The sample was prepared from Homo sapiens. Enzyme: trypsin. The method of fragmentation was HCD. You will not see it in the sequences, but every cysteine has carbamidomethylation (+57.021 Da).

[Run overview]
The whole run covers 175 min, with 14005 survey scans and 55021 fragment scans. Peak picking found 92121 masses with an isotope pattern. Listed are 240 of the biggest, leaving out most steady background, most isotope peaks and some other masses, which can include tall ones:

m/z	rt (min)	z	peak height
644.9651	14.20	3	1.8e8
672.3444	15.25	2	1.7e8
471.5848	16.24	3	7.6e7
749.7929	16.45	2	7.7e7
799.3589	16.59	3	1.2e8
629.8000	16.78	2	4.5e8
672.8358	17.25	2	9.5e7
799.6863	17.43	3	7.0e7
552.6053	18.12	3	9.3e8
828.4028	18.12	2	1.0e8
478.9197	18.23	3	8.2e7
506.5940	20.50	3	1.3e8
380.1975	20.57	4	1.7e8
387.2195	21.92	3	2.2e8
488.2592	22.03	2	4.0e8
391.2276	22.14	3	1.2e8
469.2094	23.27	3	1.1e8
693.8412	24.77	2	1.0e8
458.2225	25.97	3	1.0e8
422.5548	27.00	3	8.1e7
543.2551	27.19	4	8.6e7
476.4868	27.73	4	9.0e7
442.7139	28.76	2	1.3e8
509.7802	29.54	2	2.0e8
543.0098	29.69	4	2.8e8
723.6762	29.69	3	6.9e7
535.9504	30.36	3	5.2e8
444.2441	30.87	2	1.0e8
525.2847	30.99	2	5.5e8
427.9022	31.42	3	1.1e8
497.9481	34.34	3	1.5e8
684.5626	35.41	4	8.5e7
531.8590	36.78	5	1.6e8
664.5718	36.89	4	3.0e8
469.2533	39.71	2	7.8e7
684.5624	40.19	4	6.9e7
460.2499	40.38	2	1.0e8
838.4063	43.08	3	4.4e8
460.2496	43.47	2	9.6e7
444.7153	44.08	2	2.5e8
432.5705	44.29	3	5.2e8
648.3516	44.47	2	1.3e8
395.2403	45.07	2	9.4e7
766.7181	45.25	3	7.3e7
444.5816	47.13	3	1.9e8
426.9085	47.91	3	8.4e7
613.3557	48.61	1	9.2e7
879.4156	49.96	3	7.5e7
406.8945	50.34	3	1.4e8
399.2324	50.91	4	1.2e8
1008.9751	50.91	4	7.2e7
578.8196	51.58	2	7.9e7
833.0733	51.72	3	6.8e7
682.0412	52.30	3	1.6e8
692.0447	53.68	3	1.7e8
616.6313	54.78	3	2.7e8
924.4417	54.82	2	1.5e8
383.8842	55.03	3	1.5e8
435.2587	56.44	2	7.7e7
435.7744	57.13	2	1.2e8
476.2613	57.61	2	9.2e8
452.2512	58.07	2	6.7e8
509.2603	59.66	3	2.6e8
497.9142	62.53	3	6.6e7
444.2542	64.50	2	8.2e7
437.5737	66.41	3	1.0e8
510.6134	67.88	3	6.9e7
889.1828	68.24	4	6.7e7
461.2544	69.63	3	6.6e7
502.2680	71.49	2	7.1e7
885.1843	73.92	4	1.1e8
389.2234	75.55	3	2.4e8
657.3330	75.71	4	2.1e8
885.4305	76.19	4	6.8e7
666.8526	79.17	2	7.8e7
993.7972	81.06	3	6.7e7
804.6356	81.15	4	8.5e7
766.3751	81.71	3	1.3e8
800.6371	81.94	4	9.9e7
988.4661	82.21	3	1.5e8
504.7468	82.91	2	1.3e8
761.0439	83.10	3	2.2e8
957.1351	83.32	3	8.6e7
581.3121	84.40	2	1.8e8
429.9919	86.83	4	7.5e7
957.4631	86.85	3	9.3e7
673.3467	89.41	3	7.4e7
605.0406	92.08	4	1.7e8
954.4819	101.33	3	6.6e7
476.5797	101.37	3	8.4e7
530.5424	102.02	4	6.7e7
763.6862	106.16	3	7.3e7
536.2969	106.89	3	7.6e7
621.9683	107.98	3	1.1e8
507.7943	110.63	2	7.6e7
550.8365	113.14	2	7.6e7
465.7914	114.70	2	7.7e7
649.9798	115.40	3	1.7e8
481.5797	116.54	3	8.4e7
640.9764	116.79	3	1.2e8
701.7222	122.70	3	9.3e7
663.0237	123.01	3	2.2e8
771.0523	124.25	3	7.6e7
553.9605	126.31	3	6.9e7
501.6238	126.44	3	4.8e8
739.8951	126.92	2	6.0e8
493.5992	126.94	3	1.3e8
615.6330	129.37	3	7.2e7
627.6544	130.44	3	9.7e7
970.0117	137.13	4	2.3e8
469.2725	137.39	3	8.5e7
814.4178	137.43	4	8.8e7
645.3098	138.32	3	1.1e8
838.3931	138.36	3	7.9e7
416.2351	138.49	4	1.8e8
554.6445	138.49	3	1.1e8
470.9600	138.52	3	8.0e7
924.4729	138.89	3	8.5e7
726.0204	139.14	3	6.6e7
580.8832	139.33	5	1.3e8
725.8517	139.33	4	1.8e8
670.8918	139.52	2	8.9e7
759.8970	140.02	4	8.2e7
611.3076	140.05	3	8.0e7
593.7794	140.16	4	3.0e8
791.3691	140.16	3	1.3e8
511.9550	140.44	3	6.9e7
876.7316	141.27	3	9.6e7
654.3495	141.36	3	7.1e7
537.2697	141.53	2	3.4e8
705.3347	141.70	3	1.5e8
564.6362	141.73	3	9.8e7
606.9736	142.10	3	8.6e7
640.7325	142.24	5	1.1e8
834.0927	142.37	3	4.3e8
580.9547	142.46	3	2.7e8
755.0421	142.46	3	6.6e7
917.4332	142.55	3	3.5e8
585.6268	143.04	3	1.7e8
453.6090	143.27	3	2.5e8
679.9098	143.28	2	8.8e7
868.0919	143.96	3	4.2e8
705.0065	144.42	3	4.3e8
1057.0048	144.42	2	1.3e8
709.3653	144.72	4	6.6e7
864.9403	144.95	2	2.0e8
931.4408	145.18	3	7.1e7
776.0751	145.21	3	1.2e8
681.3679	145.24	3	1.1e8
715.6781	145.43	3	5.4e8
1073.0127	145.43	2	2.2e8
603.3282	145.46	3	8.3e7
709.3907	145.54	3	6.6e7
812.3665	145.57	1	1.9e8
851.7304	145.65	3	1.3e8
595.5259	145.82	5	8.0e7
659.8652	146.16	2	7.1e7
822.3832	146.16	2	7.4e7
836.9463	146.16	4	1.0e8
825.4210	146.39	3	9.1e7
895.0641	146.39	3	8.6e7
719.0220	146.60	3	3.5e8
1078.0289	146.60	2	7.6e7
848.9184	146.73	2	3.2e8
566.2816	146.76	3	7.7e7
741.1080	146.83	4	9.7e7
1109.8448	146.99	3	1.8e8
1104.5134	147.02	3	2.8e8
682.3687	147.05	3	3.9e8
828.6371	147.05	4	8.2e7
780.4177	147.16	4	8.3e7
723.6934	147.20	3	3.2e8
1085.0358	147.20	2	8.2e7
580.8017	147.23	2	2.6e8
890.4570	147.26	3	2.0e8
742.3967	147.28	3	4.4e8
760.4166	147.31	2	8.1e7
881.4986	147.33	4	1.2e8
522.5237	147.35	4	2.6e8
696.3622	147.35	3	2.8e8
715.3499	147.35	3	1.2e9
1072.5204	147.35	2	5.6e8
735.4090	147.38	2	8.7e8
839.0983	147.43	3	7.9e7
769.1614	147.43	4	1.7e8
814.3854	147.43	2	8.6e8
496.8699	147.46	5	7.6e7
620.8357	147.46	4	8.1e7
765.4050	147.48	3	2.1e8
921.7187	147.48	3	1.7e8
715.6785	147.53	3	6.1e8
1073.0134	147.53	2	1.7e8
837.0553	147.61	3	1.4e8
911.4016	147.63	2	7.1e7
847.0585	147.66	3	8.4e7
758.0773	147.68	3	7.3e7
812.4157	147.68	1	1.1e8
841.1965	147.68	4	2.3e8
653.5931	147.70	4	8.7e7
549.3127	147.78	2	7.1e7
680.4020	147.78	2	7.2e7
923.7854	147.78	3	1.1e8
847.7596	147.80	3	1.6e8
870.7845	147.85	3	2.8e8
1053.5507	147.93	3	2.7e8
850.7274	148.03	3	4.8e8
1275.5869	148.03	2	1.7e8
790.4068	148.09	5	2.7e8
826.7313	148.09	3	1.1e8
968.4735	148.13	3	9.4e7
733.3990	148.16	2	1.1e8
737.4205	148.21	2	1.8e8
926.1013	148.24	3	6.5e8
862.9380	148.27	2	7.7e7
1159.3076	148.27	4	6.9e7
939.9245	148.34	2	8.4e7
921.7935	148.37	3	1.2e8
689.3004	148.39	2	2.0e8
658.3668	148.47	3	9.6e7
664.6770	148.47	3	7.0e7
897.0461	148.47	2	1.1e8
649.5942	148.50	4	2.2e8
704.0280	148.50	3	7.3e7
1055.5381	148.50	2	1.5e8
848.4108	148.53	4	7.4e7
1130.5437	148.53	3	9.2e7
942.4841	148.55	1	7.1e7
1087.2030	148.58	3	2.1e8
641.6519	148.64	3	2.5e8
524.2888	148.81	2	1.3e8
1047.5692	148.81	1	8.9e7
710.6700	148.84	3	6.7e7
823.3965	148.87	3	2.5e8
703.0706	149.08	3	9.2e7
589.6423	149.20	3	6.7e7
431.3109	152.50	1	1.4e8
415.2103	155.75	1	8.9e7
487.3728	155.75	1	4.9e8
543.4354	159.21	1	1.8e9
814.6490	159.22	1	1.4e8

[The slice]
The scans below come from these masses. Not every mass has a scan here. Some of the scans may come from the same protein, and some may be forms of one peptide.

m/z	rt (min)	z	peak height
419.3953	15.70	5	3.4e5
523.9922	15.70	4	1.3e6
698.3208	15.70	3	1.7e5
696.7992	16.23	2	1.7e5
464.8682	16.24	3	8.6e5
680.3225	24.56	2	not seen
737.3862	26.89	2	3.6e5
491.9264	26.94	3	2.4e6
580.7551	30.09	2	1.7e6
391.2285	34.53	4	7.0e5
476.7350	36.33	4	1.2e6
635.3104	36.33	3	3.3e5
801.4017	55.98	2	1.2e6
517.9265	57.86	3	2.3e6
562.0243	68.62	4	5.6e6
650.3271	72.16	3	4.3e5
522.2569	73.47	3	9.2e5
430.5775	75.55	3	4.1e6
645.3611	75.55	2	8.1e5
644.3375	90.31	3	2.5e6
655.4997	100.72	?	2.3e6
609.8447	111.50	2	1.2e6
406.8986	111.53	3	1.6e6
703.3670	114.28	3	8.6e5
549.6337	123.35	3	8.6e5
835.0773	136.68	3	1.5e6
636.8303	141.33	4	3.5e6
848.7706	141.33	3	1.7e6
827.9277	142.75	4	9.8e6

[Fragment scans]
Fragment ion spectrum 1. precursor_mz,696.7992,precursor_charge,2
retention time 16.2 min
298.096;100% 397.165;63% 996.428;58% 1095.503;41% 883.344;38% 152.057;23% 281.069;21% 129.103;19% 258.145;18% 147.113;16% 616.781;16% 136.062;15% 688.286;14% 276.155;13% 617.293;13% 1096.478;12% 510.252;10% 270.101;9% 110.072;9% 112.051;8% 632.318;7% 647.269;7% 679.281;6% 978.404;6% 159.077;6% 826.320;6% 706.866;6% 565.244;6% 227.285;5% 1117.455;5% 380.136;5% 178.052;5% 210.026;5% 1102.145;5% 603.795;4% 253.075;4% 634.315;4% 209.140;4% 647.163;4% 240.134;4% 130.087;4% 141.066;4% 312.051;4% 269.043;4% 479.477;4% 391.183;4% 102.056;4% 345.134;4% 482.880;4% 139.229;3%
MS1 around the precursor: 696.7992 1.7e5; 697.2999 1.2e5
Assignments: 102.056 imm(E) | 110.072 imm(H) | 129.103 y1-H2O | 130.087 y1-NH3 | 141.066 internal GT-H2O | 147.113 y1 | 159.077 internal GT | 258.145 y2-H2O | 270.101 a2 | 276.155 y2 | 298.096 b2 | 391.183 y3 | 397.165 b3 | 510.252 b4 | 565.244 y5 | 616.781 y11²⁺ | 688.286 prec-NH3²⁺ | 826.320 y7 | 883.344 y8 | 996.428 y9 | 1095.503 y10
Ranked matches: {"CHVIGTCSSDEK": "99%"}
Protein: Prostaglandin reductase 3 (PTGR3, Q8N4Q0)

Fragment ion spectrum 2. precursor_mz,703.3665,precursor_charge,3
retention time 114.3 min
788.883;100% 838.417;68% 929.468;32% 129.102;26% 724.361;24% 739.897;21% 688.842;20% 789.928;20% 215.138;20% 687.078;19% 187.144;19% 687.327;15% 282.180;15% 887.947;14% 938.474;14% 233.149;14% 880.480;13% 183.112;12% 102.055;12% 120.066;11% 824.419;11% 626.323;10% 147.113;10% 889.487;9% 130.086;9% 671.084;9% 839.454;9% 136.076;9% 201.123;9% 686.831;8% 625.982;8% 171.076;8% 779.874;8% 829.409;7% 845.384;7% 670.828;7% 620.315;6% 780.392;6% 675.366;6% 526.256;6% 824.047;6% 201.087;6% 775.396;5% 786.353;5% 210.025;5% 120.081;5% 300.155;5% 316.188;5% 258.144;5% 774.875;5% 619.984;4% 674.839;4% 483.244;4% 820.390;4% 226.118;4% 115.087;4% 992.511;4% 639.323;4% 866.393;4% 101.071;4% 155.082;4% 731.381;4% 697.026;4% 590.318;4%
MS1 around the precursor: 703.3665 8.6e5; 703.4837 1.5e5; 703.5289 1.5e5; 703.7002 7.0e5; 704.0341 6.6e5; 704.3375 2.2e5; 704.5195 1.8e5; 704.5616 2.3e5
Assignments: none
Ranked matches: unassigned

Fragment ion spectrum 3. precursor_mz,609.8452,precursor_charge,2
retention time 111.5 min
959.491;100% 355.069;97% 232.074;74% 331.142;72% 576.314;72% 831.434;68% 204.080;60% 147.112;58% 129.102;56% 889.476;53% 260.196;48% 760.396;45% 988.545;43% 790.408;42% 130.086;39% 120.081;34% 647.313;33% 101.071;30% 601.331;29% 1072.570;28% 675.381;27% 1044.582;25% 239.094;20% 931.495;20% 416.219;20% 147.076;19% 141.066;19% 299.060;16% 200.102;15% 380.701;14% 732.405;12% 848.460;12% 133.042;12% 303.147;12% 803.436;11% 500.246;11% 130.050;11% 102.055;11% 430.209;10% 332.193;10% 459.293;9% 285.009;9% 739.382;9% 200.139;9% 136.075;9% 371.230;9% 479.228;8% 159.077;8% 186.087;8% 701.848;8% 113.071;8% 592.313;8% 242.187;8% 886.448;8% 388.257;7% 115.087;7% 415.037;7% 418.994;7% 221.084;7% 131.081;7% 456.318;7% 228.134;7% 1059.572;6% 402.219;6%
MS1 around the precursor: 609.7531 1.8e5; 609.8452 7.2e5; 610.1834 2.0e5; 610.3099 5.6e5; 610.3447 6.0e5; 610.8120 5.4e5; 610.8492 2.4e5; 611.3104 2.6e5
Assignments: 101.071 imm(Q) | 102.055 imm(E) | 120.081 imm(F) | 129.102 y1-H2O | 130.086 y1-NH3 | 147.112 y1 | 242.187 y2-H2O | 260.196 y2 | 371.230 y3-NH3 | 380.701 b6²⁺ | 388.257 y3 | 416.219 b7²⁺ | 459.293 y4 | 500.246 b4 | 601.331 prec-NH3²⁺ | 647.313 b5 | 732.405 a6 | 760.396 b6 | 803.436 a7 | 831.434 b7 | 931.495 a8 | 959.491 b8 | 1044.582 a9 | 1072.570 b9
Ranked matches: {"RDVEFLAQLK": "99%"}
Protein: Phosphatidylinositol 5-phosphate 4-kinase type-2 beta (PIP4K2B, P78356)
Likely interfering peptide: CAVVDVPFGGAK/2 at m/z 610.31, with 232.074 b2 | 331.142 b3 | 332.193 y4 | 430.209 b4 | 576.314 y6 | 675.381 y7 | 790.408 y8 | 889.476 y9 | 988.545 y10

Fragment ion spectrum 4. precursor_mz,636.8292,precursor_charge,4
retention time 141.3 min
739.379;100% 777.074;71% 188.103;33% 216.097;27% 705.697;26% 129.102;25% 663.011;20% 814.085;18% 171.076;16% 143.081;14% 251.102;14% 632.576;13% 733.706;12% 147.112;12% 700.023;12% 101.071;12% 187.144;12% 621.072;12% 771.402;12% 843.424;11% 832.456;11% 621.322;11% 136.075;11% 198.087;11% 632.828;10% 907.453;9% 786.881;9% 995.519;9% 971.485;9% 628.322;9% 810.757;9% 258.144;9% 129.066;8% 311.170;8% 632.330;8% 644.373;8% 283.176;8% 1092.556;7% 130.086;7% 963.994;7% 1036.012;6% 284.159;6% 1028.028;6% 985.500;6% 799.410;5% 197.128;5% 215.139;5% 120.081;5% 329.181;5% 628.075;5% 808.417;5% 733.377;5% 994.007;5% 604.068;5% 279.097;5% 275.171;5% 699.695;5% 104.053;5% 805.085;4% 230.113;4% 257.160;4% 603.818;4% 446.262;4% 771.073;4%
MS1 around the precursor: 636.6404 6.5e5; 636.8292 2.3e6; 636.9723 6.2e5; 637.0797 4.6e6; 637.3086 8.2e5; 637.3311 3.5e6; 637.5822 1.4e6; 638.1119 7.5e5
Assignments: 101.071 imm(Q) | 129.102 y1-H2O | 130.086 y1-NH3 | 147.112 y1 | 187.144 internal TL-CO | 188.103 a2 | 197.128 internal TL-H2O | 198.087 b2-H2O | 215.139 internal TL | 216.097 b2 | 230.113 internal TQ | 257.160 y2-H2O | 258.144 y2-NH3 | 275.171 y2 | 311.170 b3-H2O | 329.181 b3 | 628.322 b11-NH3²⁺ | 632.330 prec-H2O⁴⁺ | 632.576 prec-NH3⁴⁺ | 632.828 prec-NH3⁴⁺ iso1 | 644.373 y5 | 663.011 y16³⁺ | 705.697 y17³⁺ | 739.379 y18³⁺ | 777.074 y19³⁺ | 810.757 y20³⁺ | 985.500 y16-NH3²⁺ | 994.007 y16²⁺
Ranked matches: {"NTLTQTTENLRRVEEDIQQQK": "90%"}
Protein: Desmoplakin (DSP, P15924)

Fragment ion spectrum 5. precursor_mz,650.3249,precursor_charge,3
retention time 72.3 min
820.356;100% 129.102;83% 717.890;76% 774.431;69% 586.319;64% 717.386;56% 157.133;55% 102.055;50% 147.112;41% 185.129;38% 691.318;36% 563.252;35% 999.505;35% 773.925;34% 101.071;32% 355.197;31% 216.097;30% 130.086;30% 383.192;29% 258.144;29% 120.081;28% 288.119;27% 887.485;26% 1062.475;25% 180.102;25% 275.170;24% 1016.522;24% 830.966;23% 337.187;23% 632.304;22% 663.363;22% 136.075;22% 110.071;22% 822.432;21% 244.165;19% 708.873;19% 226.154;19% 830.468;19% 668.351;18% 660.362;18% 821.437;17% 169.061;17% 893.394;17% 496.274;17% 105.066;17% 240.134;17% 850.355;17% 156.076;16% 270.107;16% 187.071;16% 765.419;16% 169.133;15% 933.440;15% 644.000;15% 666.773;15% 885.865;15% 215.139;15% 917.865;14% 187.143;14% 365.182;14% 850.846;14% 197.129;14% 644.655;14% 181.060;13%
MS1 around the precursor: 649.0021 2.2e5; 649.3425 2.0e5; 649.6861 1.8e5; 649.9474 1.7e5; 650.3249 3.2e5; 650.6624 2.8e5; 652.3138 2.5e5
Assignments: 101.071 imm(Q) | 102.055 imm(E) | 129.102 y1-H2O | 130.086 y1-NH3 | 136.075 imm(Y) | 147.112 y1 | 258.144 y2-NH3 | 275.170 y2 | 563.252 b4 | 644.655 prec-NH3³⁺ | 660.362 y5 | 691.318 b5 | 820.356 b6 | 887.485 y7 | 933.440 b7 | 999.505 y8-NH3 | 1016.522 y8 | 1062.475 b8
Ranked matches: {"RQYDQEIENLEKQQK": "99%"}
Protein: STE20-like serine/threonine-protein kinase (SLK, Q9H2G2)

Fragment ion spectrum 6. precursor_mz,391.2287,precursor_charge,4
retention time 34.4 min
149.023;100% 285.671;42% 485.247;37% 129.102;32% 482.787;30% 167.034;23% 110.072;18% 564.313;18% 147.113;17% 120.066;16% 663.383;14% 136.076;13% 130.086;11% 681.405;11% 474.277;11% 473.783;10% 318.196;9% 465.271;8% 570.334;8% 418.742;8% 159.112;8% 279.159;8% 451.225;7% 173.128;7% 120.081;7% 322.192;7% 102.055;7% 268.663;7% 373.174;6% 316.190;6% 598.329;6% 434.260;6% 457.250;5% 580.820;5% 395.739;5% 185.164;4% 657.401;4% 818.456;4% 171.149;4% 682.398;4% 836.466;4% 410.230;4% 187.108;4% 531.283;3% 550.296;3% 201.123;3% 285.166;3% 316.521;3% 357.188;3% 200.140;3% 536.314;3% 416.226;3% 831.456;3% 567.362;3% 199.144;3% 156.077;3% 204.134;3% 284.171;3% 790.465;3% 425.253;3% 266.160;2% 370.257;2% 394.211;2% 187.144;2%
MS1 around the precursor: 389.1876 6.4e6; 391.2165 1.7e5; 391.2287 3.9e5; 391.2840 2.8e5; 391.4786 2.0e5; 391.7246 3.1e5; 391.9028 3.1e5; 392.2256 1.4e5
Assignments: 102.055 imm(E) | 110.072 imm(H) | 129.102 y1-H2O | 130.086 y1-NH3 | 147.113 y1 | 266.160 y2-H2O | 284.171 y2 | 285.166 internal RAG | 322.192 y8³⁺ | 357.188 b3 | 425.253 y7-H2O²⁺ | 434.260 y7²⁺ | 457.250 a5 | 473.783 y8-H2O²⁺ | 474.277 y8-NH3²⁺ | 482.787 y8²⁺ | 485.247 b5 | 567.362 internal PTRVI | 570.334 a6 | 598.329 b6 | 681.405 y12²⁺
Ranked matches: {"AERAGIPTRVINHK": "99%"}
Protein: Trifunctional purine biosynthetic protein adenosine-3 (GART, P22102)

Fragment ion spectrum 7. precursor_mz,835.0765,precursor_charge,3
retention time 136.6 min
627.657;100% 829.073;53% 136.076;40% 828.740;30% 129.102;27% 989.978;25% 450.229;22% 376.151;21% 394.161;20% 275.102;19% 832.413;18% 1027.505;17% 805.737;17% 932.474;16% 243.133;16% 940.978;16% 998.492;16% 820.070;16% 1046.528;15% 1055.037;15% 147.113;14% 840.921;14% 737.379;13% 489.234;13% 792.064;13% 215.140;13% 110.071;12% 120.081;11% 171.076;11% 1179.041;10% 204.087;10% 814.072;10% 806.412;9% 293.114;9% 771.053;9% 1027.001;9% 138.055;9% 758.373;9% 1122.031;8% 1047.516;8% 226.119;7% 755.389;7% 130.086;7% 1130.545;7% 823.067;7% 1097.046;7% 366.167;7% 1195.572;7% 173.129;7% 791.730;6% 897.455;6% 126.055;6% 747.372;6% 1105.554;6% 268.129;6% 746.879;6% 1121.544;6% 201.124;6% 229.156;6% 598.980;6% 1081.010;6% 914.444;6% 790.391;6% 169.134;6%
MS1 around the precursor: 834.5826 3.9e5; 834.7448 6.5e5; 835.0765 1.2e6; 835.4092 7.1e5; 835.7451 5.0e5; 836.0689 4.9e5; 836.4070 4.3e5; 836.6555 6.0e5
Assignments: 129.102 y1-H2O | 130.086 y1-NH3 | 147.113 y1 | 215.140 a2 | 243.133 b2 | 376.151 y6²⁺ | 828.740 prec-H2O³⁺ | 829.073 prec-NH3³⁺ | 1081.010 y18²⁺ | 1121.544 b19²⁺ | 1122.031 y19-NH3²⁺ | 1130.545 y19²⁺
Ranked matches: {"IEVLEEELRLARDANSENCNK as its M+1 isotope": "70%"}
Protein: Desmoplakin (DSP, P15924), if the peptide is right

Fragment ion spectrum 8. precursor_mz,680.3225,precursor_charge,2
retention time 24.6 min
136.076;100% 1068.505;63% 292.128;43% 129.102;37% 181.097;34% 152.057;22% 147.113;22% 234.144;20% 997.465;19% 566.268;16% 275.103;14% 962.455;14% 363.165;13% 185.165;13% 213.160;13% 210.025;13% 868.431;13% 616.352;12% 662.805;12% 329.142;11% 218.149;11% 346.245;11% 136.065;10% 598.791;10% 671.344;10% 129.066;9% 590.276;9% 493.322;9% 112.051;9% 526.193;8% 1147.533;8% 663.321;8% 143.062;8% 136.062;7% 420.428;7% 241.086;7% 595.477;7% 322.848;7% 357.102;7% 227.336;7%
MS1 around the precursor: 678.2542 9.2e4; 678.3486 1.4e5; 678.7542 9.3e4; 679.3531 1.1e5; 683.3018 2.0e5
Assignments: 129.102 y1-H2O | 136.076 imm(Y) | 147.113 y1 | 218.149 y2 | 275.103 b2-NH3 | 292.128 b2 | 329.142 internal QAE | 346.245 y3 | 363.165 b3 | 590.276 y10-NH3²⁺ | 598.791 y10²⁺ | 868.431 y7 | 997.465 y8 | 1068.505 y9
Ranked matches: {"YQAECSQFKAK": "99%"}
Protein: Desmoplakin (DSP, P15924)

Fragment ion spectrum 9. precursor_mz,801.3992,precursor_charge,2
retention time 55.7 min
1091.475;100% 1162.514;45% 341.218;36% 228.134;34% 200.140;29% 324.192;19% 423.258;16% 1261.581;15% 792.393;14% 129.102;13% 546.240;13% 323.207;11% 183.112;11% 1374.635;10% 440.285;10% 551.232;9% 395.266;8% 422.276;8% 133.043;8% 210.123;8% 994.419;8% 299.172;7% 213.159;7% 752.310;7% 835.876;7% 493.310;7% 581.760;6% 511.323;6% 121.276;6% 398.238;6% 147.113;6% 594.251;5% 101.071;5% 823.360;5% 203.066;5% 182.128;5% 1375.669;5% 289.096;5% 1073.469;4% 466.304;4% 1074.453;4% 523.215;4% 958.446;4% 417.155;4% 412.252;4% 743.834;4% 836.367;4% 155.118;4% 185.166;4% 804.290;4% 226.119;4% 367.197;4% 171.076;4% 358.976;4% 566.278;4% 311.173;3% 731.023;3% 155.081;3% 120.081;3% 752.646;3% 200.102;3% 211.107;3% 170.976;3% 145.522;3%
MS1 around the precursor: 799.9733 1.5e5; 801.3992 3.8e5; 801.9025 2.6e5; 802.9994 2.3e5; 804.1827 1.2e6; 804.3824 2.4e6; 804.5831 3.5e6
Assignments: 101.071 a1 | 129.102 y1-H2O | 133.043 imm(C(cam)) | 147.113 y1 | 155.081 internal PG | 185.166 internal VL-CO | 200.140 a2 | 210.123 b2-H2O | 211.107 b2-NH3 | 213.159 internal VL | 226.119 internal APG | 228.134 b2 | 323.207 b3-H2O | 324.192 b3-NH3 | 341.218 b3 | 422.276 b4-H2O | 423.258 b4-NH3 | 440.285 b4 | 493.310 b5-H2O | 511.323 b5 | 523.215 y4 | 546.240 y11²⁺ | 581.760 y12²⁺ | 594.251 y5 | 792.393 prec-H2O²⁺ | 823.360 y8 | 994.419 y10 | 1073.469 y11-H2O | 1074.453 y11-NH3 | 1091.475 y11 | 1162.514 y12 | 1261.581 y13
Ranked matches: {"QVLVAPGNAGTACSEK": "99%"}
Protein: Trifunctional purine biosynthetic protein adenosine-3 (GART, P22102)

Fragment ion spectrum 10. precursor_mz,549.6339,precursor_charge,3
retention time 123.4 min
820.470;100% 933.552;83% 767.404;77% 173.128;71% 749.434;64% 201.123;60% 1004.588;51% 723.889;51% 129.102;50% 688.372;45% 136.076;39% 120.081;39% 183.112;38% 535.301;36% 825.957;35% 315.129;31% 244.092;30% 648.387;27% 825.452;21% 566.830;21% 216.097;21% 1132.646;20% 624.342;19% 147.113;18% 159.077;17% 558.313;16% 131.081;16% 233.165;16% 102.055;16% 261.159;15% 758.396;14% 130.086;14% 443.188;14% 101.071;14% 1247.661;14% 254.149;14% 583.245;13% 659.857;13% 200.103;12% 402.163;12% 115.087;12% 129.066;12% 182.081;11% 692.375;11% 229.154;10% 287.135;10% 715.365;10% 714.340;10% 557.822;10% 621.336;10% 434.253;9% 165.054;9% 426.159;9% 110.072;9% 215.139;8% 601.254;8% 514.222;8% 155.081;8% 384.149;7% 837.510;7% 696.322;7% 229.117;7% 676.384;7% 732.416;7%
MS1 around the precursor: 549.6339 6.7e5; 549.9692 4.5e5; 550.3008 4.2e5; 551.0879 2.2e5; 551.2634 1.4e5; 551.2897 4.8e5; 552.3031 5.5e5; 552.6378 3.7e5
Assignments: 101.071 imm(Q) | 129.066 internal AG | 129.102 y1-H2O | 130.086 y1-NH3 | 131.081 internal SA-CO | 147.113 y1 | 159.077 internal SA | 173.128 a2 | 183.112 b2-H2O | 200.103 internal QA | 201.123 b2 | 215.139 internal TL | 216.097 internal SAG | 244.092 internal DQ | 254.149 b3-H2O | 287.135 internal SAGA | 315.129 internal ADQ | 434.253 y3 | 535.301 y4 | 557.822 y10-H2O²⁺ | 558.313 y10-NH3²⁺ | 566.830 y10²⁺ | 624.342 y11²⁺ | 648.387 y5 | 659.857 y12²⁺ | 688.372 y13²⁺ | 714.340 b8 | 723.889 y14²⁺ | 749.434 y6 | 758.396 y15-H2O²⁺ | 767.404 y15²⁺ | 820.470 y7 | 933.552 y8 | 1004.588 y9 | 1132.646 y10
Ranked matches: {"ISAGADQALATLTMRK": "99%"}
Protein: Tensin-2 (TNS2, Q63HR2)

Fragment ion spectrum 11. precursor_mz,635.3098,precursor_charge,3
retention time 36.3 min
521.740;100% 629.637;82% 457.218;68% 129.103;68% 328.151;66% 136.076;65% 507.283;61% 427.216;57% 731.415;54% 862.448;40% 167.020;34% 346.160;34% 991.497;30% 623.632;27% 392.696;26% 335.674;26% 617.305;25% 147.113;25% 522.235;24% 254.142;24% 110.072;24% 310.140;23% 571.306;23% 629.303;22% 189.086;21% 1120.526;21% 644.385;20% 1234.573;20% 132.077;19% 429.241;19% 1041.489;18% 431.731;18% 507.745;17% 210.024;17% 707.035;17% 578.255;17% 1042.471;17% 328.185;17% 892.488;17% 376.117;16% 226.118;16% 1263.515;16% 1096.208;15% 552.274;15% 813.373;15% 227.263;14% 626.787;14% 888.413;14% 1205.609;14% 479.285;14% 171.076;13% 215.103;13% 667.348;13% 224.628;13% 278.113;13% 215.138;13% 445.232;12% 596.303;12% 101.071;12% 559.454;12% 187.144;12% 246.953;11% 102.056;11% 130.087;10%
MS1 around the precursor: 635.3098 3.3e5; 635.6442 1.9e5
Assignments: 102.056 imm(E) | 110.072 imm(H) | 129.103 y1-H2O | 130.087 y1-NH3 | 136.076 imm(Y) | 147.113 y1 | 254.142 b4²⁺ | 278.113 internal YN | 335.674 b5²⁺ | 392.696 b6²⁺ | 431.731 y7²⁺ | 457.218 b7²⁺ | 479.285 a4 | 507.283 b4 | 521.740 b8²⁺ | 578.255 b9-H2O²⁺ | 629.303 prec-H2O³⁺ | 629.637 prec-NH3³⁺ | 644.385 y5 | 731.415 y6 | 813.373 b13-H2O²⁺ | 862.448 y7 | 991.497 y8 | 1042.471 b8 | 1234.573 y10
Ranked matches: {"VRNHYNEEMSNLRNK": "99%"}
Protein: Desmoplakin (DSP, P15924)

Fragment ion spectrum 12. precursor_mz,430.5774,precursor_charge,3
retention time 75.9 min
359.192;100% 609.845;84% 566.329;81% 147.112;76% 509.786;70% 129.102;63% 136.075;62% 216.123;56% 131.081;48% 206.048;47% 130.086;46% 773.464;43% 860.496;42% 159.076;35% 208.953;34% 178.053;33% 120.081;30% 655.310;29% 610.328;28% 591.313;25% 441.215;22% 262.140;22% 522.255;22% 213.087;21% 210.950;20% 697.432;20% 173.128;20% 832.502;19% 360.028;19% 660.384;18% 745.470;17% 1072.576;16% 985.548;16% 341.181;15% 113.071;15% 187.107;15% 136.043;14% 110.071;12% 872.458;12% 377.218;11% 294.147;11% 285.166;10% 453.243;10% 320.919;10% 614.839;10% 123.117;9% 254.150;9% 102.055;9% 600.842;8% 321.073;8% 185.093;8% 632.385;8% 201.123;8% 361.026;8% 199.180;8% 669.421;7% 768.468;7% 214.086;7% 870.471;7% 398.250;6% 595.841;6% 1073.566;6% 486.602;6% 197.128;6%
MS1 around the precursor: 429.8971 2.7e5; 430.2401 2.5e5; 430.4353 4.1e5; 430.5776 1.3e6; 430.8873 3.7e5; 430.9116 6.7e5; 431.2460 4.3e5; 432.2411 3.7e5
Assignments: 129.102 y1-H2O | 130.086 y1-NH3 | 131.081 a2 | 136.075 imm(Y) | 147.112 y1 | 159.076 b2 | 173.128 internal SL-CO | 185.093 internal PD-CO | 201.123 internal SL | 213.087 internal PD | 254.150 b3-H2O | 262.140 y2 | 285.166 internal RAG | 341.181 y3-H2O | 359.192 y3 | 398.250 internal LRAG | 453.243 y8²⁺ | 509.786 y9²⁺ | 522.255 y4 | 566.329 y10²⁺ | 600.842 y11-H2O²⁺ | 609.845 y11²⁺ | 768.468 b8
Ranked matches: {"ASLLRAGVYPDK": "99%"}
Protein: Dynamin-3 (DNM3, Q9UQ16)

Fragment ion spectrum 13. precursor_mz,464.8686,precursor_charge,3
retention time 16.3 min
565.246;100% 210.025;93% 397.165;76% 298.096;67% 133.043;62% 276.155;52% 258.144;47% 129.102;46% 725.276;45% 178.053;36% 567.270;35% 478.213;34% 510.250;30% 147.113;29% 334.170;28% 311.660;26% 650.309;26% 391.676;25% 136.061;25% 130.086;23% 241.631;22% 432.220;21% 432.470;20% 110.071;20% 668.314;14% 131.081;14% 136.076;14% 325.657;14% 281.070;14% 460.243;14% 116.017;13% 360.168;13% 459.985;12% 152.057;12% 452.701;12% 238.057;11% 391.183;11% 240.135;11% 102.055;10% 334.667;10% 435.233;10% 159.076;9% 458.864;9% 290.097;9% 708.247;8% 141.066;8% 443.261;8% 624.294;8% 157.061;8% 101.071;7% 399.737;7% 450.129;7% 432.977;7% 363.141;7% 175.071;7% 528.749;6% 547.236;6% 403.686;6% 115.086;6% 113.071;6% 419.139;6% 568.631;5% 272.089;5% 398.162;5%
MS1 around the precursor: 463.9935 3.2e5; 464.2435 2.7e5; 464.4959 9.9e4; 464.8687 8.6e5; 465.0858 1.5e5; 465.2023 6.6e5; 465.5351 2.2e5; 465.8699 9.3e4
Same neutral mass as scan 1, in a different charge state and at about the same time. Recurring here: scan 1's b2, b3, b4, y1, y2, y3 and y5.
Assignments: 102.055 imm(E) | 110.071 imm(H) | 129.102 y1-H2O | 130.086 y1-NH3 | 131.081 internal GT-CO | 133.043 a1 | 141.066 internal GT-H2O | 147.113 y1 | 157.061 internal SS-H2O | 159.076 internal GT | 175.071 internal SS | 258.144 y2-H2O | 272.089 internal SSD-H2O | 276.155 y2 | 290.097 internal SSD | 298.096 b2 | 325.657 b6-H2O²⁺ | 363.141 y6²⁺ | 391.183 y3 | 397.165 b3 | 419.139 internal SSDE | 450.129 internal CSSD | 458.864 prec-H2O³⁺ | 478.213 y4 | 510.250 b4 | 547.236 y5-H2O | 565.246 y5 | 567.270 b5 | 650.309 b6-H2O | 668.314 b6 | 708.247 y6-NH3 | 725.276 y6
Ranked matches: {"CHVIGTCSSDEK": "99%"}
Protein: Prostaglandin reductase 3 (PTGR3, Q8N4Q0)

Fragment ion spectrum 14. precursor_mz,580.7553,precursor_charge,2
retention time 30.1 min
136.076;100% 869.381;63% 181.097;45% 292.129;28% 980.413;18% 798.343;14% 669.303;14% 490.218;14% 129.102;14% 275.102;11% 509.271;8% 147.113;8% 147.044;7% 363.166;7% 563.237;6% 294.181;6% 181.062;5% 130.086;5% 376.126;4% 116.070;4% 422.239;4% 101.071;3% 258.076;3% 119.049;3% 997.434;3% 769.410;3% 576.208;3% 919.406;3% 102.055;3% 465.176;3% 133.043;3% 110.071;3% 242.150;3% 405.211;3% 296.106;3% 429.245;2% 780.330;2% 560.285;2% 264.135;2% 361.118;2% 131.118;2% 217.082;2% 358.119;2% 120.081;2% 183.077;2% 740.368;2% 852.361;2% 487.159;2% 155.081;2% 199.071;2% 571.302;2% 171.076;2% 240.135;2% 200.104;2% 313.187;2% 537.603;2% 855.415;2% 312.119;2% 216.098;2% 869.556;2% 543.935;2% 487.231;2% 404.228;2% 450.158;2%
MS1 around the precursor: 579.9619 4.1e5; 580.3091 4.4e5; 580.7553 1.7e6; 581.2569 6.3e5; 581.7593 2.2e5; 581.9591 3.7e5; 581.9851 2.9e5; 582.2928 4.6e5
Relative to scan 8, the neutral mass is about 199.13 Da lighter. The peaks in common include scan 8's b2, b3 and y1. Shifted by that mass: that scan's y7 to 669.303 (y5 here), y8 to 798.343 (y6 here), y9 to 869.381 (y7 here).
Assignments: 101.071 imm(Q) | 102.055 imm(E) | 120.081 imm(F) | 129.102 y1-H2O | 130.086 y1-NH3 | 133.043 imm(C(cam)) | 136.076 imm(Y) | 147.113 y1 | 200.104 internal QA | 216.098 internal SQ | 264.135 a2 | 275.102 b2-NH3 | 292.129 b2 | 294.181 y2 | 358.119 internal CSQ-H2O | 361.118 internal AEC | 363.166 b3 | 376.126 internal CSQ | 404.228 y3-H2O | 405.211 y3-NH3 | 422.239 y3 | 490.218 y8-H2O²⁺ | 509.271 y4 | 669.303 y5 | 780.330 y6-H2O | 798.343 y6 | 852.361 y7-NH3 | 869.381 y7 | 980.413 y8-NH3 | 997.434 y8
Ranked matches: {"YQAECSQFK": "99%"}
Protein: Desmoplakin (DSP, P15924)

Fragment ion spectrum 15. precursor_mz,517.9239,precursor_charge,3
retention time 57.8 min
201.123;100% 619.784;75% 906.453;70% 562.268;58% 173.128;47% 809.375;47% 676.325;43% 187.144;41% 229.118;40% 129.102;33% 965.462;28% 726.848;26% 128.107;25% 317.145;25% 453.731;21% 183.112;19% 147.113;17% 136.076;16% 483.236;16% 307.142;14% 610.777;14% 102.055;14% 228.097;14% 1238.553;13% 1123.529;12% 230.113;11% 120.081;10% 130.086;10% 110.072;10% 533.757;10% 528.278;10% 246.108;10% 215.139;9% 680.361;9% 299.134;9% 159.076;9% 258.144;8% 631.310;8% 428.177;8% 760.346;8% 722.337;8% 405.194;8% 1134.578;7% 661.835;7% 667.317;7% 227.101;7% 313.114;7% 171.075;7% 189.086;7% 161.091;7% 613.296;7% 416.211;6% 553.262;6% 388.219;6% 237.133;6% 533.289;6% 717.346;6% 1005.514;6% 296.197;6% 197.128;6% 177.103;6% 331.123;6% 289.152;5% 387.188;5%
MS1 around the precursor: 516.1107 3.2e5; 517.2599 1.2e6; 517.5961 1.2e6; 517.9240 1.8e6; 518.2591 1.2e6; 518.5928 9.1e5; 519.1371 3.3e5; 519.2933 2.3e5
Assignments: 129.102 y1-H2O | 130.086 y1-NH3 | 147.113 y1 | 159.076 internal GT | 173.128 a2 | 183.112 b2-H2O | 187.144 internal TI-CO | 197.128 internal TI-H2O | 201.123 b2 | 215.139 internal TI | 229.118 internal ID | 258.144 internal TGV | 296.197 b3-H2O | 307.142 y2 | 331.123 internal DGTG | 387.188 internal TIDG | 405.194 y6²⁺ | 483.236 y8²⁺ | 533.757 y9²⁺ | 553.262 y10-H2O²⁺ | 562.268 y10²⁺ | 610.777 y11-H2O²⁺ | 619.784 y11²⁺ | 667.317 y12-H2O²⁺ | 676.325 y12²⁺ | 722.337 y5 | 726.848 y13²⁺ | 809.375 y6 | 965.462 y8 | 1123.529 y10 | 1238.553 y11
Ranked matches: {"VTIDGTGVSCRVCK": "99%"}
Protein: Tensin-2 (TNS2, Q63HR2)

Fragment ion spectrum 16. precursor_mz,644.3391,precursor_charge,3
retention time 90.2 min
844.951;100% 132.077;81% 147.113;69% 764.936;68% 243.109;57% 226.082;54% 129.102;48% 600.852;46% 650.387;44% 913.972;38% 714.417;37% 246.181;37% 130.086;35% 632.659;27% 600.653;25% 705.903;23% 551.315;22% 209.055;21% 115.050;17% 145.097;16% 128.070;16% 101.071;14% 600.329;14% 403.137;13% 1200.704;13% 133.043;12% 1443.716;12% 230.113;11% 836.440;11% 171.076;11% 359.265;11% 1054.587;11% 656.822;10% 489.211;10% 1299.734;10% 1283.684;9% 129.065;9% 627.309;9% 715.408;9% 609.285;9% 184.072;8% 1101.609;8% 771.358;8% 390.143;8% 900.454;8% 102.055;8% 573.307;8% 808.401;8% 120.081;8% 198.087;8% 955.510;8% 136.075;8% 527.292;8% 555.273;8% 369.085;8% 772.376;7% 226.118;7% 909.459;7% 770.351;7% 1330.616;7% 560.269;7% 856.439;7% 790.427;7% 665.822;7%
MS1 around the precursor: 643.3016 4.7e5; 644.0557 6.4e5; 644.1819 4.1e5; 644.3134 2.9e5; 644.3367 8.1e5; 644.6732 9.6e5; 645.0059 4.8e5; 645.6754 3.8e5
Assignments: 101.071 imm(Q) | 102.055 imm(E) | 129.102 y1-H2O | 130.086 y1-NH3 | 133.043 imm(C(cam)) | 147.113 y1 | 226.082 b2-NH3 | 230.113 internal TQ | 243.109 b2 | 246.181 y2 | 359.265 y3 | 390.143 internal QCT | 403.137 b3 | 489.211 internal CTQV | 551.315 y9²⁺ | 600.852 y10²⁺ | 650.387 y11²⁺ | 705.903 y12-NH3²⁺ | 714.417 y12²⁺ | 764.936 y13²⁺ | 836.440 y14-NH3²⁺ | 844.951 y14²⁺ | 1200.704 y10
Ranked matches: {"NQCTQVVQERESLLVK": "99%"}
Protein: Desmoplakin (DSP, P15924)

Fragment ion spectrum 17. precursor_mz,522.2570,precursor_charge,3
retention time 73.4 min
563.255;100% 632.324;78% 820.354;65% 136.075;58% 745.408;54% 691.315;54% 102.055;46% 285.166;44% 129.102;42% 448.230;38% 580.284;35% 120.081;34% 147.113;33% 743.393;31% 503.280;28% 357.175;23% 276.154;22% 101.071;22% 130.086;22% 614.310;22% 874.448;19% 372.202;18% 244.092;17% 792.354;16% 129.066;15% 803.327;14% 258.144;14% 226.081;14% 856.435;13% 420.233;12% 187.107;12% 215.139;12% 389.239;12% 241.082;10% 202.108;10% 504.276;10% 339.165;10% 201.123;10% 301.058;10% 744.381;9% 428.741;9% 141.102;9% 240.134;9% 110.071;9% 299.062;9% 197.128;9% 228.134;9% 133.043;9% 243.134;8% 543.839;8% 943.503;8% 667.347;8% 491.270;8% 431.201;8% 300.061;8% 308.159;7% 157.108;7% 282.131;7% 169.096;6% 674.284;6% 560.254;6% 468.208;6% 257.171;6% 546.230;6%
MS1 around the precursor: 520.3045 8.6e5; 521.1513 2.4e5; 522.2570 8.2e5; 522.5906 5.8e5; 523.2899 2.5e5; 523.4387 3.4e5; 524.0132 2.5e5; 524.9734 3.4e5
Against scan 5, the neutral mass is about 384.20 Da lighter. Recurring here: that scan's b4, b5, b6 and y1. Shifted by that mass: scan 5's y5 to 276.154 (y2 here), y7 to 503.280 (y4 here), y8 to 632.324 (y5 here).
Assignments: 101.071 imm(Q) | 102.055 imm(E) | 129.102 y1-H2O | 130.086 y1-NH3 | 136.075 imm(Y) | 147.113 y1 | 215.139 internal EI-CO | 228.134 internal NL | 243.134 internal EI | 244.092 internal DQ | 257.171 a2 | 258.144 y2-H2O | 276.154 y2 | 282.131 b4²⁺ | 285.166 b2 | 339.165 internal IEN-H2O | 357.175 internal IEN | 389.239 y3 | 420.233 a3 | 431.201 b3-NH3 | 448.230 b3 | 503.280 y4 | 546.230 b4-NH3 | 563.255 b4 | 614.310 y5-H2O | 632.324 y5 | 674.284 b5-NH3 | 691.315 b5 | 745.408 y6 | 803.327 b6-NH3 | 820.354 b6 | 856.435 y7-H2O | 874.448 y7
Ranked matches: {"RQYDQEIENLEK": "99%"}
Protein: STE20-like serine/threonine-protein kinase (SLK, Q9H2G2)

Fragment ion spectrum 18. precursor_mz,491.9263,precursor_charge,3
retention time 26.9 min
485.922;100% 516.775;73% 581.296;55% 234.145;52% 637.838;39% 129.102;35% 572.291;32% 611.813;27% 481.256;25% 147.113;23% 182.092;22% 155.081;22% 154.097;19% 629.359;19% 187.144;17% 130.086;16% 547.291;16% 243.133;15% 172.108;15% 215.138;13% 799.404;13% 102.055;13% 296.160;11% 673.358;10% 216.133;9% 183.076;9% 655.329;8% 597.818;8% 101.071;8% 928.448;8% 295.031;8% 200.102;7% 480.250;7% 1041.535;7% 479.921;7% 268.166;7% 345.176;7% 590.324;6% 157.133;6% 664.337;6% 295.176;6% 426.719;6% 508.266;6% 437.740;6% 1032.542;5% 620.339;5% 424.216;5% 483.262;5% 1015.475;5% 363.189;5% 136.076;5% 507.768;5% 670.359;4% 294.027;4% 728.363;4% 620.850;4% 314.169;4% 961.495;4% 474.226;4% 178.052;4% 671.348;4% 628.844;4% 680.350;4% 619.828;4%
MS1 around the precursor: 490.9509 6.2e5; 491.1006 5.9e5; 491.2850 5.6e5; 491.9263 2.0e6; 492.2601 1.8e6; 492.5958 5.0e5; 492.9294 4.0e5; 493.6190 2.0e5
Assignments: 101.071 a1 | 102.055 imm(E) | 129.102 y1-H2O | 130.086 y1-NH3 | 147.113 y1 | 172.108 a2 | 182.092 b2-H2O | 183.076 b2-NH3 | 200.102 b2 | 215.138 internal LE-CO | 216.133 y2-H2O | 234.145 y2 | 243.133 internal LE | 295.176 b3-H2O | 296.160 b3-NH3 | 314.169 internal ALE | 345.176 y3-H2O | 363.189 y3 | 424.216 b4-H2O | 426.719 b8-H2O²⁺ | 437.740 y7²⁺ | 481.256 y8²⁺ | 483.262 b9-H2O²⁺ | 485.922 prec-H2O³⁺ | 507.768 y9-H2O²⁺ | 508.266 y9-NH3²⁺ | 516.775 y9²⁺ | 547.291 b10-H2O²⁺ | 572.291 y10-H2O²⁺ | 581.296 y10²⁺ | 611.813 b11-H2O²⁺ | 637.838 y11²⁺ | 655.329 b12-H2O²⁺ | 664.337 b12²⁺ | 673.358 y12²⁺ | 1032.542 y9
Ranked matches: {"QALEASNRIQESK": "99%"}
Protein: Desmoplakin (DSP, P15924)

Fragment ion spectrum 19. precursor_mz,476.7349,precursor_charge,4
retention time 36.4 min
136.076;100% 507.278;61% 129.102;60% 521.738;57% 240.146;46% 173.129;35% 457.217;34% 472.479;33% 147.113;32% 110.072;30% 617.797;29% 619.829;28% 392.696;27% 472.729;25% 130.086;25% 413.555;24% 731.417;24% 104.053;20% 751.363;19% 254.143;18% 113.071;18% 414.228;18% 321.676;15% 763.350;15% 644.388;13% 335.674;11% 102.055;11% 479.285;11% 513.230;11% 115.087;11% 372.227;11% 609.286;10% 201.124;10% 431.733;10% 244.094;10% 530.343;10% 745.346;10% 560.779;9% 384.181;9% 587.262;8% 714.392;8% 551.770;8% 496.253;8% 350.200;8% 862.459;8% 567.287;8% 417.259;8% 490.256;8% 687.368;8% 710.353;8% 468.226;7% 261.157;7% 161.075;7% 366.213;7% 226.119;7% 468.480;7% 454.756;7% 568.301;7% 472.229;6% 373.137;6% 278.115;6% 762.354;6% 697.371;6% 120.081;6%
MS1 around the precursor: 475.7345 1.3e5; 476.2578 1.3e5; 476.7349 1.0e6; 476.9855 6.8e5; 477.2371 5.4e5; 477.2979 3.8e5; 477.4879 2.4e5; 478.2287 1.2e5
Same neutral mass as scan 11, in a different charge state and at about the same time. The peaks in common include that scan's b6²⁺, b7²⁺, b8²⁺, y1, y5, y6, y7 and y7²⁺.
Assignments: 102.055 imm(E) | 104.053 imm(M) | 110.072 imm(H) | 129.102 y1-H2O | 130.086 y1-NH3 | 136.076 imm(Y) | 147.113 y1 | 244.094 internal NE | 254.143 b4²⁺ | 261.157 y2 | 278.115 internal YN | 335.674 b5²⁺ | 366.213 y6²⁺ | 373.137 internal NEE | 384.181 b6-NH3²⁺ | 392.696 b6²⁺ | 417.259 y3 | 431.733 y7²⁺ | 457.217 b7²⁺ | 472.229 prec-H2O⁴⁺ | 472.479 prec-NH3⁴⁺ | 472.729 prec-NH3⁴⁺ iso1 | 479.285 a4 | 490.256 b4-NH3 | 496.253 y8²⁺ | 507.278 b4 | 513.230 b8-NH3²⁺ | 521.738 b8²⁺ | 530.343 y4 | 551.770 y9-H2O²⁺ | 560.779 y9²⁺ | 587.262 b9²⁺ | 609.286 y10-NH3²⁺ | 617.797 y10²⁺ | 644.388 y5 | 714.392 y6-NH3 | 731.417 y6 | 862.459 y7
Ranked matches: {"VRNHYNEEMSNLRNK": "99%"}
Protein: Desmoplakin (DSP, P15924)

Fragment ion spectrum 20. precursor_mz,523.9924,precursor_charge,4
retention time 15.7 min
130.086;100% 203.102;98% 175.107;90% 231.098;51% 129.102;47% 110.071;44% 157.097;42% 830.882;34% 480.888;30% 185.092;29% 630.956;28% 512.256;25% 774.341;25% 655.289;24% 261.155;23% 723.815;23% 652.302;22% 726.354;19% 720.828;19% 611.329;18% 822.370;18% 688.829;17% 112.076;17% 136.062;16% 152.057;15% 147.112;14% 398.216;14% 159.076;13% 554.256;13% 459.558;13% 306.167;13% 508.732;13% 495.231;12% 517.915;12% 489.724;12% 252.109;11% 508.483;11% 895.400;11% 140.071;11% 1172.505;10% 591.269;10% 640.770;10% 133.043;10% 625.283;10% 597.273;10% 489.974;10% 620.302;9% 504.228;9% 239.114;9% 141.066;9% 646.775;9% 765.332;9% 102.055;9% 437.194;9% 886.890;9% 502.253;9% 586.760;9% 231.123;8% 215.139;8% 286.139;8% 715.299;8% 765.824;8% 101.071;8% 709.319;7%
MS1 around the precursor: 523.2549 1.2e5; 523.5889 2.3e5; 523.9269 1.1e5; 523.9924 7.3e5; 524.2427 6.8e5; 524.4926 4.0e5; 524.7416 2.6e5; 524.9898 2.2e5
Assignments: 101.071 imm(Q) | 102.055 imm(E) | 110.071 imm(H) | 129.102 y1-H2O | 130.086 y1-NH3 | 133.043 imm(C(cam)) | 141.066 internal GT-H2O | 147.112 y1 | 159.076 internal GT | 175.107 a2 | 185.092 b2-H2O | 203.102 b2 | 215.139 internal IT | 231.098 internal TE | 239.114 internal TH | 252.109 internal NH | 261.155 y2 | 286.139 b3-H2O | 306.167 y5²⁺ | 398.216 y3 | 437.194 y11³⁺ | 495.231 y4-NH3 | 512.256 y4 | 554.256 y14³⁺ | 586.760 y10²⁺ | 597.273 y15³⁺ | 611.329 y5 | 630.956 y16³⁺ | 646.775 y11-NH3²⁺ | 655.289 y11²⁺ | 709.319 y6-NH3 | 715.299 y12-NH3²⁺ | 723.815 y12²⁺ | 726.354 y6 | 765.332 y13-H2O²⁺ | 765.824 y13-NH3²⁺ | 774.341 y13²⁺ | 822.370 y14-NH3²⁺ | 830.882 y14²⁺ | 886.890 y15-NH3²⁺ | 895.400 y15²⁺ | 1172.505 y10
Ranked matches: {"TTTEITHHGTCQDVNHNK": "99%"}
Protein: Desmoplakin (DSP, P15924)

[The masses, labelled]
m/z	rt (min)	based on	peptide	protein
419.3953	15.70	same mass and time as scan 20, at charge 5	TTTEITHHGTCQDVNHNK	DSP
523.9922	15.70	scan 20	TTTEITHHGTCQDVNHNK	DSP
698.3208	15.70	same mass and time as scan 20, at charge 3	TTTEITHHGTCQDVNHNK	DSP
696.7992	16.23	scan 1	CHVIGTCSSDEK	PTGR3
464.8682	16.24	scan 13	CHVIGTCSSDEK	PTGR3
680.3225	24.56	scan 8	YQAECSQFKAK	DSP
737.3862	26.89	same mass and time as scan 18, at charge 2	QALEASNRIQESK	DSP
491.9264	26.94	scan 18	QALEASNRIQESK	DSP
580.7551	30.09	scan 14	YQAECSQFK	DSP
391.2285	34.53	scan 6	AERAGIPTRVINHK	GART
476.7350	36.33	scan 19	VRNHYNEEMSNLRNK	DSP
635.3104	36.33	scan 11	VRNHYNEEMSNLRNK	DSP
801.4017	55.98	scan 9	QVLVAPGNAGTACSEK	GART
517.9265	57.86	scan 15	VTIDGTGVSCRVCK	TNS2
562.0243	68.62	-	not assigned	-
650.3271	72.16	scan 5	RQYDQEIENLEKQQK	SLK
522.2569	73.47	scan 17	RQYDQEIENLEK	SLK
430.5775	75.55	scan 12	ASLLRAGVYPDK	DNM3
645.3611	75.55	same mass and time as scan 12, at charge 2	ASLLRAGVYPDK	DNM3
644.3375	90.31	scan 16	NQCTQVVQERESLLVK	DSP
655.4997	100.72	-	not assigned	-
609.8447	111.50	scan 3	RDVEFLAQLK	PIP4K2B
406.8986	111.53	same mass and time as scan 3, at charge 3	RDVEFLAQLK	PIP4K2B
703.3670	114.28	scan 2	not assigned	-
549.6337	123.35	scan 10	ISAGADQALATLTMRK	TNS2
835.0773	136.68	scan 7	IEVLEEELRLARDANSENCNK as its M+1 isotope (uncertain)	DSP, if the peptide is right
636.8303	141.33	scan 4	NTLTQTTENLRRVEEDIQQQK	DSP
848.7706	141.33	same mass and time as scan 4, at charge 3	NTLTQTTENLRRVEEDIQQQK	DSP
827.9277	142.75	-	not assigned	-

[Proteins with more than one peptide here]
- Scans 4, 8, 11, 14, 16, 18, 19 and 20: 7 peptides of Desmoplakin (DSP, P15924). These scans cover residues 636-653, 1065-1075, 1195-1209, 1414-1434 and 1790-1818 of its 2871 residues. Scan 7 may belong here too.
- Scans 5 and 17: 2 peptides of STE20-like serine/threonine-protein kinase (SLK, Q9H2G2). These scans cover residues 872-886 of its 1235 residues.
- Scans 6 and 9: 2 peptides of Trifunctional purine biosynthetic protein adenosine-3 (GART, P22102). These scans cover residues 29-44 and 853-866 of its 1010 residues.
- Scans 10 and 15: 2 peptides of Tensin-2 (TNS2, Q63HR2). These scans cover residues 51-64 and 251-266 of its 1409 residues.